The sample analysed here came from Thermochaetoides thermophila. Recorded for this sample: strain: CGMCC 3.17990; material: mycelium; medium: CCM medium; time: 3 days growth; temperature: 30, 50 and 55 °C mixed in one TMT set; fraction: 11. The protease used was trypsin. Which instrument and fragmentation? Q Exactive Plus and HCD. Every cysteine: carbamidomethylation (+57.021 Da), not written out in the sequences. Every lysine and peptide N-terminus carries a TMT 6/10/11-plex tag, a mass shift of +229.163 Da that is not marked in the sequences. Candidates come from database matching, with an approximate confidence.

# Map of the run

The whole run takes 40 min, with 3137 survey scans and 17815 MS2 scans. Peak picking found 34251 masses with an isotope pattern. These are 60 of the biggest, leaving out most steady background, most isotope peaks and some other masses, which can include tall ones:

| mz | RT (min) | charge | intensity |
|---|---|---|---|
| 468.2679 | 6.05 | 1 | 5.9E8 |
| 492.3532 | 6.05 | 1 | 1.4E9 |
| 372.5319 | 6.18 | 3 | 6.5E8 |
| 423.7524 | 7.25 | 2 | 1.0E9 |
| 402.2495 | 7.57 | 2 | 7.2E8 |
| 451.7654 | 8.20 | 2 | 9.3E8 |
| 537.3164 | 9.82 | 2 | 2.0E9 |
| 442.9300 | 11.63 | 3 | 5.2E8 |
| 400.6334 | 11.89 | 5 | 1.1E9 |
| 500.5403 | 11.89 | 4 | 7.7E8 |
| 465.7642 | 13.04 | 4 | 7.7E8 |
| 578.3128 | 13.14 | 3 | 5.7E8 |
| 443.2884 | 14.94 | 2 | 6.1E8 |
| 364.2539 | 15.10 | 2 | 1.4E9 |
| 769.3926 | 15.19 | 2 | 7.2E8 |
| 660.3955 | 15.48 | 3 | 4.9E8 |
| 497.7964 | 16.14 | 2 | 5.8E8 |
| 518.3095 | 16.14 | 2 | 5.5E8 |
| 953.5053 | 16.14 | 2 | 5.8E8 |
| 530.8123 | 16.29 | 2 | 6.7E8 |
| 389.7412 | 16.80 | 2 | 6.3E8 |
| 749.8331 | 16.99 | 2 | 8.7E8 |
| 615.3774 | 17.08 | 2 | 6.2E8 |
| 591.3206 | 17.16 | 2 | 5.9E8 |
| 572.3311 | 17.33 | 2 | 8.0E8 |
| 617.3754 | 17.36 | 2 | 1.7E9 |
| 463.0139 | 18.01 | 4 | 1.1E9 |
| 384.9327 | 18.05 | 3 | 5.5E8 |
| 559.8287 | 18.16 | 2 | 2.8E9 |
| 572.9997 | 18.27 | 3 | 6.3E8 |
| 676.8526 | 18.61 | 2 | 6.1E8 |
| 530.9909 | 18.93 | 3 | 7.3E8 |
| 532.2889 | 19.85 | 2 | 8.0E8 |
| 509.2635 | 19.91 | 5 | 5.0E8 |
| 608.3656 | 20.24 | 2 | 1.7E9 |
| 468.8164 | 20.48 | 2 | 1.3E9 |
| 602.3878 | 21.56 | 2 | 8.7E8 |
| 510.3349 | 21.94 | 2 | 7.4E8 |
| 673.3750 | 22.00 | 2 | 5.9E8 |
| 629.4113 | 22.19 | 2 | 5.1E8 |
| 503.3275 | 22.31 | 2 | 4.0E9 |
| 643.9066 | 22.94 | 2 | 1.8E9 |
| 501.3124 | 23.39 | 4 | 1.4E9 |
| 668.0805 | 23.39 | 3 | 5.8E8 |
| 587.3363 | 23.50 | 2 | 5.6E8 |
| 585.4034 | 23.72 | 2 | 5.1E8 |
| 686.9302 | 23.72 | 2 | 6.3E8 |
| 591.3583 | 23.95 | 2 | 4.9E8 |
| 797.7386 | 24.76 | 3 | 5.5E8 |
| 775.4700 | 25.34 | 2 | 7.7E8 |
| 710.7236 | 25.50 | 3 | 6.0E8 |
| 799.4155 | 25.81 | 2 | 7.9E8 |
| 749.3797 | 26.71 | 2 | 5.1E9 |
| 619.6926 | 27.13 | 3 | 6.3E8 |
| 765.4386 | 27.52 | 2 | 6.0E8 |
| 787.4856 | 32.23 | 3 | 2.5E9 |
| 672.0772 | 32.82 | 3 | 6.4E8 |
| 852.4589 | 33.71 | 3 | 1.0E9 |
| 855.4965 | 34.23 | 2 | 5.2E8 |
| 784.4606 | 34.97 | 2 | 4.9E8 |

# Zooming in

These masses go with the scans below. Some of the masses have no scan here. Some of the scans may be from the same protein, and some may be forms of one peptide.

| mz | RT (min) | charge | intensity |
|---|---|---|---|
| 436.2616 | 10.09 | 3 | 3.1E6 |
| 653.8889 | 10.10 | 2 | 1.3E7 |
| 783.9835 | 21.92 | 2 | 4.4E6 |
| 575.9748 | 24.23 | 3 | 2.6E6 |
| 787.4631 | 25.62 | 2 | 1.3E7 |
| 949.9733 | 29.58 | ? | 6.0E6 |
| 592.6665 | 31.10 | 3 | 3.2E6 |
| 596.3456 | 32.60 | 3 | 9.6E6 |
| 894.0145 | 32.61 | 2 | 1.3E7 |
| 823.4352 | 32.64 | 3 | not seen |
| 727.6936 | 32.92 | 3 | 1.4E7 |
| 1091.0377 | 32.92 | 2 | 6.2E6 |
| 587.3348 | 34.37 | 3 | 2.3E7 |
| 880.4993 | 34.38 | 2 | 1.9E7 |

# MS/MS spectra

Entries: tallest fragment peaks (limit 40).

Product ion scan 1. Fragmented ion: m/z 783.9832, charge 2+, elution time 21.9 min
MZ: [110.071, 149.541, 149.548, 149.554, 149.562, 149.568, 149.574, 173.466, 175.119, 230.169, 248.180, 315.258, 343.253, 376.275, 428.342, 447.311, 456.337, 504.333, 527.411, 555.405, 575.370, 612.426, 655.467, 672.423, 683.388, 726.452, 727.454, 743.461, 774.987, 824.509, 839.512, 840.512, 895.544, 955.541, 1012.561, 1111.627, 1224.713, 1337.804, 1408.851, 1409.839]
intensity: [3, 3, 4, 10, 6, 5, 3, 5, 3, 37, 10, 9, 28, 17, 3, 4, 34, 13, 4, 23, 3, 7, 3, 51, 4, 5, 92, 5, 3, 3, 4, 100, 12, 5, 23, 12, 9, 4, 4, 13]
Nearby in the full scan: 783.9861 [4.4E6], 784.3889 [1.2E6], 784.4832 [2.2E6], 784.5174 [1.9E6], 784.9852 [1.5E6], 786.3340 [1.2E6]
Peaks accounted for:
- 376.275: y1 +K
- 447.311: y2 +A
- 504.333: y3 +G
- 575.370: y4 +A
- 672.423: y5 +P
- 743.461: y6 +A
- 840.512: y7 +P
- 955.541: y8 +D
- 1012.561: y9 +G
- 1111.627: y10 +V
- 1224.713: y11 +L
- 343.253: b1 +L
- 456.337: b2 +L
- 555.405: b3 +V
- 612.426: b4 +G
- 727.454: b5 +D
- 824.509: b6 +P
- 895.544: b7 +A
- 315.258: a1
- 428.342: a2
- 527.411: a3
- 230.169: whole tag
Proposed sequence: LLVGDPAPAGAK, 99%

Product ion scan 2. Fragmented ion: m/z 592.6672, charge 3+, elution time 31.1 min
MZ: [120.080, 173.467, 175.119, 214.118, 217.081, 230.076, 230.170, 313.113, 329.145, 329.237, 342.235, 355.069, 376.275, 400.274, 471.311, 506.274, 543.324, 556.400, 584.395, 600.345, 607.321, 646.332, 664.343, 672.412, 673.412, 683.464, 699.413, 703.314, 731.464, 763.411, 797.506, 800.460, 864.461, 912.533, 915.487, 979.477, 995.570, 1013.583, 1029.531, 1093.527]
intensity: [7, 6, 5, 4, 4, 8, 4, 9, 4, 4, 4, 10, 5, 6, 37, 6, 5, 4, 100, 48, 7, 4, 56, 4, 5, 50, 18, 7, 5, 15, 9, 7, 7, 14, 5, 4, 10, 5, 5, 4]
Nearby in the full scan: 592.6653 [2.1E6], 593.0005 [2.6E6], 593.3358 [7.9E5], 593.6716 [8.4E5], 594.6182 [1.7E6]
Peaks accounted for:
- 175.119: y1 +R
- 506.274: y4 +LM(+15.99)A
- 607.321: y5 +T
- 664.343: y6 +G
- 763.411: y7 +V
- 864.461: y8 +T
- 979.477: y9 +D
- 1093.527: y10 +N
- 329.237: b1 +V
- 400.274: b2 +A
- 471.311: b3 +A
- 584.395: b4 +L
- 683.464: b5 +V
- 797.506: b6 +N
- 912.533: b7 +D
- 1013.583: b8 +T
- 543.324: y5-CH4SO
- 600.345: y6-CH4SO
- 646.332: y6-H2O
- 699.413: y7-CH4SO
- 800.460: y8-CH4SO
- 915.487: y9-CH4SO
- 1029.531: y10-CH4SO
- 995.570: b8-H2O
- 556.400: a4
- 214.118: VN internal
- 217.081: DT internal
- 230.076: ND internal
- 329.145: VND internal
- 230.170: whole tag
Proposed sequence: VAALVNDTVGTLM(+15.99)AR, 99%

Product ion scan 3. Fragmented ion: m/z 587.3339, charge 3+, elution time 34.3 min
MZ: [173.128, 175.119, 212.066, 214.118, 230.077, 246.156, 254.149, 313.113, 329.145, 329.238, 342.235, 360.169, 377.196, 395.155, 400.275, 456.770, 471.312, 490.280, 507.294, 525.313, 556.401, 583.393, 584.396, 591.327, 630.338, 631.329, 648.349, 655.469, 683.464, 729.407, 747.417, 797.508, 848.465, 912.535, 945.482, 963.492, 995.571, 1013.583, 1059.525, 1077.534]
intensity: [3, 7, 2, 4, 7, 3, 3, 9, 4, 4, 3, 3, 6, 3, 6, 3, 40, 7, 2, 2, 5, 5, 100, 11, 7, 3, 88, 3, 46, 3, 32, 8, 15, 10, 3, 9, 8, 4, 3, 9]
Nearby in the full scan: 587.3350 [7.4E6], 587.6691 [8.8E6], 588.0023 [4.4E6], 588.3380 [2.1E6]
Relative to scan 2, the neutral mass is about 16.00 Da lighter. The peaks in common include scan 2's b2, b3, b4, b5, b6, b7, b8 and y1. Moved by the same mass: that scan's y4 to 490.280, y5 to 591.327, y6 to 648.349, y7 to 747.417, y8 to 848.465.
Peaks accounted for:
- 175.119: y1 +R
- 246.156: y2 +A
- 377.196: y3 +M
- 490.280: y4 +L
- 591.327: y5 +T
- 648.349: y6 +G
- 747.417: y7 +V
- 848.465: y8 +T
- 963.492: y9 +D
- 1077.534: y10 +N
- 329.238: b1 +V
- 400.275: b2 +A
- 471.312: b3 +A
- 584.396: b4 +L
- 683.464: b5 +V
- 797.508: b6 +N
- 912.535: b7 +D
- 1013.583: b8 +T
- 360.169: y3-NH3
- 630.338: y6-H2O
- 729.407: y7-H2O
- 945.482: y9-H2O
- 1059.525: y10-H2O
- 995.571: b8-H2O
- 556.401: a4
- 655.469: a5
- 214.118: VN internal
- 230.077: ND internal
- 329.145: VND internal
Proposed sequence: VAALVNDTVGTLMAR, 99%

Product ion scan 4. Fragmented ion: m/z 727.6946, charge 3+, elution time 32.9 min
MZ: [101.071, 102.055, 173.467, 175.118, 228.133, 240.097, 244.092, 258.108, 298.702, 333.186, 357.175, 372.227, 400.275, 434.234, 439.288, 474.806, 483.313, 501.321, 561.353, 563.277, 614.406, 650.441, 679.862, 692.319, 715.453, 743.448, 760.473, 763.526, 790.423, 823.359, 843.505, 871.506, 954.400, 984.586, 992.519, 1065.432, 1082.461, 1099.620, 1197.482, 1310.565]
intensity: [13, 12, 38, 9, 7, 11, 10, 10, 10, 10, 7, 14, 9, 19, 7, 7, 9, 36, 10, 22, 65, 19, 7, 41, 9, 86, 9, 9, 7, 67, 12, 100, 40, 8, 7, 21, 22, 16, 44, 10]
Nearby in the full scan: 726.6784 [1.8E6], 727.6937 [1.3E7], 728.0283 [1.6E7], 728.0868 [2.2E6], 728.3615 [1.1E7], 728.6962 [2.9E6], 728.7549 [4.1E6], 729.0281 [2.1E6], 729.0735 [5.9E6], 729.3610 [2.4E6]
Peaks accounted for:
- 175.118: y1 +R
- 333.186: y3 +SA
- 434.234: y4 +T
- 563.277: y5 +E
- 692.319: y6 +E
- 823.359: y7 +M
- 954.400: y8 +M
- 1082.461: y9 +Q
- 1197.482: y10 +D
- 1310.565: y11 +I
- 400.275: b2 +GL
- 501.321: b3 +T
- 614.406: b4 +L
- 743.448: b5 +E
- 871.506: b6 +Q
- 984.586: b7 +I
- 1099.620: b8 +D
- 1065.432: y9-NH3
- 483.313: b3-H2O
- 715.453: a5
- 843.505: a6
- 240.097: EQ-H2O internal
- 244.092: DQ internal
- 258.108: EQ internal
- 357.175: QID internal
- 101.071: Imm-Q
- 102.055: Imm-E
Proposed sequence: GLTLEQIDQMMEETSAR, 99%

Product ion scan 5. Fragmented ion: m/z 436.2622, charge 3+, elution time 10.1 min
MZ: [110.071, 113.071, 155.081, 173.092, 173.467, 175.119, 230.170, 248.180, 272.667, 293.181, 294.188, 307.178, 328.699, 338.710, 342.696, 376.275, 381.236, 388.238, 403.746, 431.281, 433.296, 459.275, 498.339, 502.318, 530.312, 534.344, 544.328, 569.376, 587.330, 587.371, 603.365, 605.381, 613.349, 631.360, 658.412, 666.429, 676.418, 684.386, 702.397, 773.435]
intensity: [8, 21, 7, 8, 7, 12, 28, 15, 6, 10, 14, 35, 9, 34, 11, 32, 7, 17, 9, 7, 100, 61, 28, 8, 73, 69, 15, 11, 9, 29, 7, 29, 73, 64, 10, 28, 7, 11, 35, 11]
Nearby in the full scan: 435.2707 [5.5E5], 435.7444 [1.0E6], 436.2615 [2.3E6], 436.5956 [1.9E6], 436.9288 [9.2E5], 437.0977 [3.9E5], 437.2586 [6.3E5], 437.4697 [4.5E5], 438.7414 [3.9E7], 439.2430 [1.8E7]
Peaks accounted for:
- 376.275: y1 +K
- 433.296: y2 +G
- 534.344: y3 +T
- 605.381: y4 +A
- 676.418: y5 +A
- 338.710: y5(2+)
- 388.238: b2 +SA
- 459.275: b3 +A
- 530.312: b4 +A
- 631.360: b5 +T
- 702.397: b6 +A
- 773.435: b7 +A
- 587.371: y4-H2O
- 294.188: y4-H2O(2+)
- 658.412: y5-H2O
- 613.349: b5-H2O
- 684.386: b6-H2O
- 431.281: a3
- 502.318: a4
- 603.365: a5
- 155.081: AT-H2O internal
- 173.092: AT internal
- 230.170: whole tag
Proposed sequence: SAAATAATGK, 99%

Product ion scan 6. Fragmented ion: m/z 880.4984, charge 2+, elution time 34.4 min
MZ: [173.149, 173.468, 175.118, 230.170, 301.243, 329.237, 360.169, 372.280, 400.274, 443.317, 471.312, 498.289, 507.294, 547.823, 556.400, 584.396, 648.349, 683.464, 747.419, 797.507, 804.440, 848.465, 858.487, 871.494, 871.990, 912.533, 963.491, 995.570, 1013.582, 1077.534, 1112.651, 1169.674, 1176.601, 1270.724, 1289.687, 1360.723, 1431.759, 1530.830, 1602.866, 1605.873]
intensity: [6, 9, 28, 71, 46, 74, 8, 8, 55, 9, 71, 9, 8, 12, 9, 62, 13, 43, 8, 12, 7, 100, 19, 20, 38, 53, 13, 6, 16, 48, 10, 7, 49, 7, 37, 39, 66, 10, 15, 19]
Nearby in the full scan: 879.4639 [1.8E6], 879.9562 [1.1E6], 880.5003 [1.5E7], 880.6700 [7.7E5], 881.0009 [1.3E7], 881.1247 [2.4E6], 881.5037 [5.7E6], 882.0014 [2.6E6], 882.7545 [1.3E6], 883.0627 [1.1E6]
The same neutral mass as scan 3, in a different charge state and at about the same time. The peaks in common include scan 3's b7, b8, y1, y6, y7, y8, y9 and y10.
Peaks accounted for:
- 175.118: y1 +R
- 648.349: y6
- 747.419: y7 +V
- 848.465: y8 +T
- 963.491: y9 +D
- 1077.534: y10 +N
- 1176.601: y11 +V
- 1289.687: y12 +L
- 1360.723: y13 +A
- 1431.759: y14 +A
- 329.237: b1 +V
- 400.274: b2 +A
- 471.312: b3 +A
- 584.396: b4 +L
- 683.464: b5 +V
- 797.507: b6 +N
- 912.533: b7 +D
- 1013.582: b8 +T
- 1112.651: b9 +V
- 1169.674: b10 +G
- 1270.724: b11 +T
- 360.169: y3-NH3
- 995.570: b8-H2O
- 301.243: a1
- 372.280: a2
- 443.317: a3
- 556.400: a4
- 871.494: precursor-H2O(2+)
- 871.990: precursor-NH3(2+)
- 230.170: whole tag
Proposed sequence: VAALVNDTVGTLMAR, 99%

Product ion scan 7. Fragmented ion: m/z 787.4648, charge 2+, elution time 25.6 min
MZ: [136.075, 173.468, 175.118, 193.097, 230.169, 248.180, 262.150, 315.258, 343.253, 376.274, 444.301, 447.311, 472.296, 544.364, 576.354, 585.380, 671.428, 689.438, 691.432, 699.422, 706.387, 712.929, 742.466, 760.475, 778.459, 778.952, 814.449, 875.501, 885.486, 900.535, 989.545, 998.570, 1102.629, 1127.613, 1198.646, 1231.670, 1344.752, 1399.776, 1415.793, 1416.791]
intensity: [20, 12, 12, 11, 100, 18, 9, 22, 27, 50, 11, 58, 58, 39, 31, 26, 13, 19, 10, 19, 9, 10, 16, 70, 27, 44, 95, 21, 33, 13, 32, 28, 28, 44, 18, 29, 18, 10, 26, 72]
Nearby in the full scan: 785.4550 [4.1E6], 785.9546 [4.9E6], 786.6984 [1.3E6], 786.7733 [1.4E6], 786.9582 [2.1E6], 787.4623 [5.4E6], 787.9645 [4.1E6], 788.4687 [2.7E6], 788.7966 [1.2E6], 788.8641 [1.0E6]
Peaks accounted for:
- 376.274: y1 +K
- 447.311: y2 +A
- 576.354: y3 +E
- 689.438: y4 +L
- 760.475: y5 +A
- 875.501: y6 +D
- 989.545: y7 +N
- 1102.629: y8 +L
- 1231.670: y9 +E
- 343.253: b1 +L
- 472.296: b2 +E
- 585.380: b3 +L
- 699.422: b4 +N
- 814.449: b5 +D
- 885.486: b6 +A
- 998.570: b7 +L
- 1127.613: b8 +E
- 1198.646: b9 +A
- 671.428: y4-H2O
- 742.466: y5-H2O
- 315.258: a1
- 444.301: a2
- 778.459: precursor-H2O(2+)
- 778.952: precursor-NH3(2+)
- 230.169: whole tag
Proposed sequence: LELNDALEAK, 99%

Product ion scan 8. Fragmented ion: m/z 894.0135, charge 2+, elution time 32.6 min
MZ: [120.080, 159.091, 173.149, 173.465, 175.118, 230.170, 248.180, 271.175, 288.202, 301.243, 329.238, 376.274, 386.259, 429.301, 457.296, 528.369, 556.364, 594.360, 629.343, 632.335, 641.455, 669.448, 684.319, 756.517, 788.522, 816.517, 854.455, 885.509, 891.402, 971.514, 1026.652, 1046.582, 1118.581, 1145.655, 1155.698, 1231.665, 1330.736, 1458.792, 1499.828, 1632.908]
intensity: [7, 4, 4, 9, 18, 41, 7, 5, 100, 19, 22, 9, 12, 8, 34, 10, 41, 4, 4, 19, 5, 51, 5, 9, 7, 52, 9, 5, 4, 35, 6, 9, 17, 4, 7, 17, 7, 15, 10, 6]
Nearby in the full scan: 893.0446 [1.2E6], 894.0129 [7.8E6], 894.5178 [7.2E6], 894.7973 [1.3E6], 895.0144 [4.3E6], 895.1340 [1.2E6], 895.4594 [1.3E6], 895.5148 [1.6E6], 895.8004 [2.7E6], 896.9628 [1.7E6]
Peaks accounted for:
- 175.118: y1 +R
- 288.202: y2 +L
- 632.335: y6
- 971.514: y9 +PIE
- 1118.581: y10 +F
- 1231.665: y11 +L
- 1330.736: y12 +V
- 1458.792: y14 +GA
- 329.238: b1 +V
- 386.259: b2 +G
- 457.296: b3 +A
- 556.364: b4 +V
- 669.448: b5 +L
- 816.517: b6 +F
- 1026.652: b8 +PI
- 1155.698: b9 +E
- 1499.828: b13
- 271.175: y2-NH3
- 301.243: a1
- 429.301: a3
- 528.369: a4
- 641.455: a5
- 788.522: a6
- 885.509: precursor-NH3(2+)
- 120.080: Imm-F
- 230.170: whole tag
Proposed sequence: VGAVLFPIEGTADLR, 99%

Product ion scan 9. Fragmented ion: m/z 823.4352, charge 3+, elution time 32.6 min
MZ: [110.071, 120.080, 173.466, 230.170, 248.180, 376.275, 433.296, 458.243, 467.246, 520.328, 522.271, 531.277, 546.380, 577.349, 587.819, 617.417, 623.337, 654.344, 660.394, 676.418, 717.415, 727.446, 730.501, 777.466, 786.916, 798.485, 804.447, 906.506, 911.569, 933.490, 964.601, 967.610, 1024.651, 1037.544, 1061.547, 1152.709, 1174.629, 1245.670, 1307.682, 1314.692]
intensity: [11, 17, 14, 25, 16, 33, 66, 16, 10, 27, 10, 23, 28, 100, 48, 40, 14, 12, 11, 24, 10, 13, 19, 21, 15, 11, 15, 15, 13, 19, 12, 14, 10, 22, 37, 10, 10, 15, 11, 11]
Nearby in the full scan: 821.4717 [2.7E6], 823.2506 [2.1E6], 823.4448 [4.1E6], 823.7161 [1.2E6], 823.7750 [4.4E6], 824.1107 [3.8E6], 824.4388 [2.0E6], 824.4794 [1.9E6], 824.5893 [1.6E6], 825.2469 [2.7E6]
Peaks accounted for:
- 376.275: y1 +K
- 433.296: y2 +G
- 520.328: y3 +S
- 577.349: y4 +G
- 676.418: y5 +V
- 777.466: y6 +T
- 906.506: y7 +E
- 1037.544: y8 +M
- 660.394: b4
- 717.415: b5 +G
- 804.447: b6 +S
- 933.490: b7 +E
- 1061.547: b8 +Q
- 1174.629: b9 +L
- 1245.670: b10 +A
- 1314.692: b11-H2O
- 230.170: whole tag
Proposed sequence: IAVM(+15.99)GSEQLASVMETVGSGK, 90%

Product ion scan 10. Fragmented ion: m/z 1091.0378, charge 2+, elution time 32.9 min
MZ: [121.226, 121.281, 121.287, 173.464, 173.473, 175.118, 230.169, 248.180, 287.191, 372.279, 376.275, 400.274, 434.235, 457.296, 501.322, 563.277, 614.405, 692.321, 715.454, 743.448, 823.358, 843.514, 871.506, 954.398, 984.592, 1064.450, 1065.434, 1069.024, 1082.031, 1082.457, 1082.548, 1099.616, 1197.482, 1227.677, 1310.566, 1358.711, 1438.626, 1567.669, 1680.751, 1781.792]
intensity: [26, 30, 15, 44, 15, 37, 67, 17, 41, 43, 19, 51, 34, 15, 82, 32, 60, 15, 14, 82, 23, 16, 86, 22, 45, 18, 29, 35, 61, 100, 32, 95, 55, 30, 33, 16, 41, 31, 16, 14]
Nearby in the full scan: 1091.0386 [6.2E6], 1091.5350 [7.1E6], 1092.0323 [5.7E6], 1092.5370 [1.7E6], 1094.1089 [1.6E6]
Same neutral mass as scan 4, at another charge and at about the same time. Recurring here: scan 4's y4, y5, y6, y7, y8, y9, y10 and y11.
Peaks accounted for:
- 175.118: y1 +R
- 434.235: y4 +TSA
- 563.277: y5 +E
- 692.321: y6 +E
- 823.358: y7 +M
- 954.398: y8 +M
- 1082.457: y9 +Q
- 1197.482: y10 +D
- 1310.566: y11 +I
- 1438.626: y12 +Q
- 1567.669: y13 +E
- 1680.751: y14 +L
- 1781.792: y15 +T
- 287.191: b1 +G
- 400.274: b2 +L
- 501.322: b3 +T
- 614.405: b4 +L
- 743.448: b5 +E
- 871.506: b6 +Q
- 984.592: b7 +I
- 1099.616: b8 +D
- 1227.677: b9 +Q
- 1358.711: b10 +M
- 1064.450: y9-H2O
- 1065.434: y9-NH3
- 372.279: a2
- 715.454: a5
- 843.514: a6
- 1082.031: precursor-H2O(2+)
- 230.169: whole tag
Proposed sequence: GLTLEQIDQMMEETSAR, 99%

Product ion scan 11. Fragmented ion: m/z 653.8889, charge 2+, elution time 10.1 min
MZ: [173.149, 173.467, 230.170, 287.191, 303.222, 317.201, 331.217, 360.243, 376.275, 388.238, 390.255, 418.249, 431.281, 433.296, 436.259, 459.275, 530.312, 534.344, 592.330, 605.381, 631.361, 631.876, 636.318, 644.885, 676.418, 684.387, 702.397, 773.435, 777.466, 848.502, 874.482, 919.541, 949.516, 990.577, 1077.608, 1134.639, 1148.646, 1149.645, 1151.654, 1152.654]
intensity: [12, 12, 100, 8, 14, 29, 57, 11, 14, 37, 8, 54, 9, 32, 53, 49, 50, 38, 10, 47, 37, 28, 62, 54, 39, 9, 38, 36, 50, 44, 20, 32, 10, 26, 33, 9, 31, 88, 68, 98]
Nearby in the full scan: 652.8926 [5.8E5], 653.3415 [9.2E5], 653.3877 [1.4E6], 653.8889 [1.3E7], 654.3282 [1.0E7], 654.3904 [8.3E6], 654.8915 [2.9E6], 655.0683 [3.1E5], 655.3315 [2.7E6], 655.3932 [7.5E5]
The same neutral mass as scan 5, at another charge and at about the same time. Shared peaks include that scan's b5, b6, b7, y1, y2, y3, y4 and y5.
Peaks accounted for:
- 376.275: y1 +K
- 433.296: y2 +G
- 534.344: y3 +T
- 605.381: y4 +A
- 676.418: y5 +A
- 777.466: y6 +T
- 848.502: y7 +A
- 919.541: y8 +A
- 990.577: y9 +A
- 317.201: b1 +S
- 388.238: b2 +A
- 459.275: b3 +A
- 530.312: b4 +A
- 631.361: b5 +T
- 702.397: b6 +A
- 773.435: b7 +A
- 874.482: b8 +T
- 684.387: b6-H2O
- 360.243: a2
- 431.281: a3
- 644.885: precursor-H2O(2+)
- 230.170: whole tag
Proposed sequence: SAAATAATGK, 99%

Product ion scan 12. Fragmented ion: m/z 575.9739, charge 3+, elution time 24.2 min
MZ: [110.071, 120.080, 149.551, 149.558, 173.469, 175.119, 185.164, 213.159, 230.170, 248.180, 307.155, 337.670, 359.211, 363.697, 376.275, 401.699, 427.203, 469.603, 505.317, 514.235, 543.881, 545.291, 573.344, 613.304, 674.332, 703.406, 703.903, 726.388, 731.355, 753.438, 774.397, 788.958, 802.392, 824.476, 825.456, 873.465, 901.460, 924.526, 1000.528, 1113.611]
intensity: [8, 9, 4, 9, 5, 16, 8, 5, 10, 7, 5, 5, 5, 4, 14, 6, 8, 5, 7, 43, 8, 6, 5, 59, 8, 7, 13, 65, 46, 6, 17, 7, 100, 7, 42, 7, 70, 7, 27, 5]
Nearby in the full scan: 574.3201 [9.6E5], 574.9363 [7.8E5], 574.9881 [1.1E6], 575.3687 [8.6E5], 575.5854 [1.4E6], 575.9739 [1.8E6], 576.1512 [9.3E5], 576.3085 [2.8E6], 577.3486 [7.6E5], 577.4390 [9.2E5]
Peaks accounted for:
- 175.119: y1 +R
- 427.203: y3 +HD
- 514.235: y4 +S
- 613.304: y5 +V
- 307.155: y5(2+)
- 726.388: y6 +L
- 363.697: y6(2+)
- 825.456: y7 +V
- 924.526: y8 +V
- 359.211: b1 +E
- 545.291: b2 +W
- 674.332: b3 +E
- 731.355: b4 +G
- 802.392: b5 +A
- 901.460: b6 +V
- 1000.528: b7 +V
- 1113.611: b8 +L
- 774.397: a5
- 873.465: a6
- 185.164: VL-CO internal
- 213.159: VL internal
- 110.071: Imm-H
- 230.170: whole tag
Proposed sequence: EWEGAVVLVSHDR, 99%

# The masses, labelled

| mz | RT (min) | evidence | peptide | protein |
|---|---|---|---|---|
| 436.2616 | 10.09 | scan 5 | SAAATAATGK | Phosphotransferase (G0S1V6) |
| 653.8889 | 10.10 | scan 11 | SAAATAATGK | Phosphotransferase (G0S1V6) |
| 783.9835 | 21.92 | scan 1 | LLVGDPAPAGAK | Putative transporter protein (G0S8L5) |
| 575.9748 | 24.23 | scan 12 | EWEGAVVLVSHDR | Putative transporter protein (G0S8L5) |
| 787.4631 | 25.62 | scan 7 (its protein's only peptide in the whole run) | LELNDALEAK | Flavoprotein domain-containing protein (G0SE52) (rests on one peptide) |
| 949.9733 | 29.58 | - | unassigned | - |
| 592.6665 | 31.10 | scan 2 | VAALVNDTVGTLM(+15.99)AR | Phosphotransferase (G0S1V6) |
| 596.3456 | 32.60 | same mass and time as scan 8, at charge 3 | VGAVLFPIEGTADLR | Putative transporter protein (G0S8L5) |
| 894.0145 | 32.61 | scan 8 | VGAVLFPIEGTADLR | Putative transporter protein (G0S8L5) |
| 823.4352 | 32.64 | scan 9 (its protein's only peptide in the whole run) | IAVM(+15.99)GSEQLASVMETVGSGK | methylcrotonoyl-CoA carboxylase (G0S1E6) (rests on one peptide) |
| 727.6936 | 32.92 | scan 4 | GLTLEQIDQMMEETSAR | Putative transporter protein (G0S8L5) |
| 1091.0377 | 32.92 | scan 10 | GLTLEQIDQMMEETSAR | Putative transporter protein (G0S8L5) |
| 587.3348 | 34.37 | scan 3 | VAALVNDTVGTLMAR | Phosphotransferase (G0S1V6) |
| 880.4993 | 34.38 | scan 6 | VAALVNDTVGTLMAR | Phosphotransferase (G0S1V6) |

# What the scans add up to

- Scans 1, 4, 8, 10 and 12: 4 peptides of Putative transporter protein (CTHT_0038510, G0S8L5, Chaetomium thermophilum). These scans cover residues 2-16, 502-518, 1056-1067 and 1188-1200 of its 1272 residues.
- Scans 2, 3, 5, 6 and 11: 2 peptides of Phosphotransferase (CTHT_0014980, G0S1V6, Chaetomium thermophilum). These scans cover residues 203-217 and 500-509 of its 547 residues.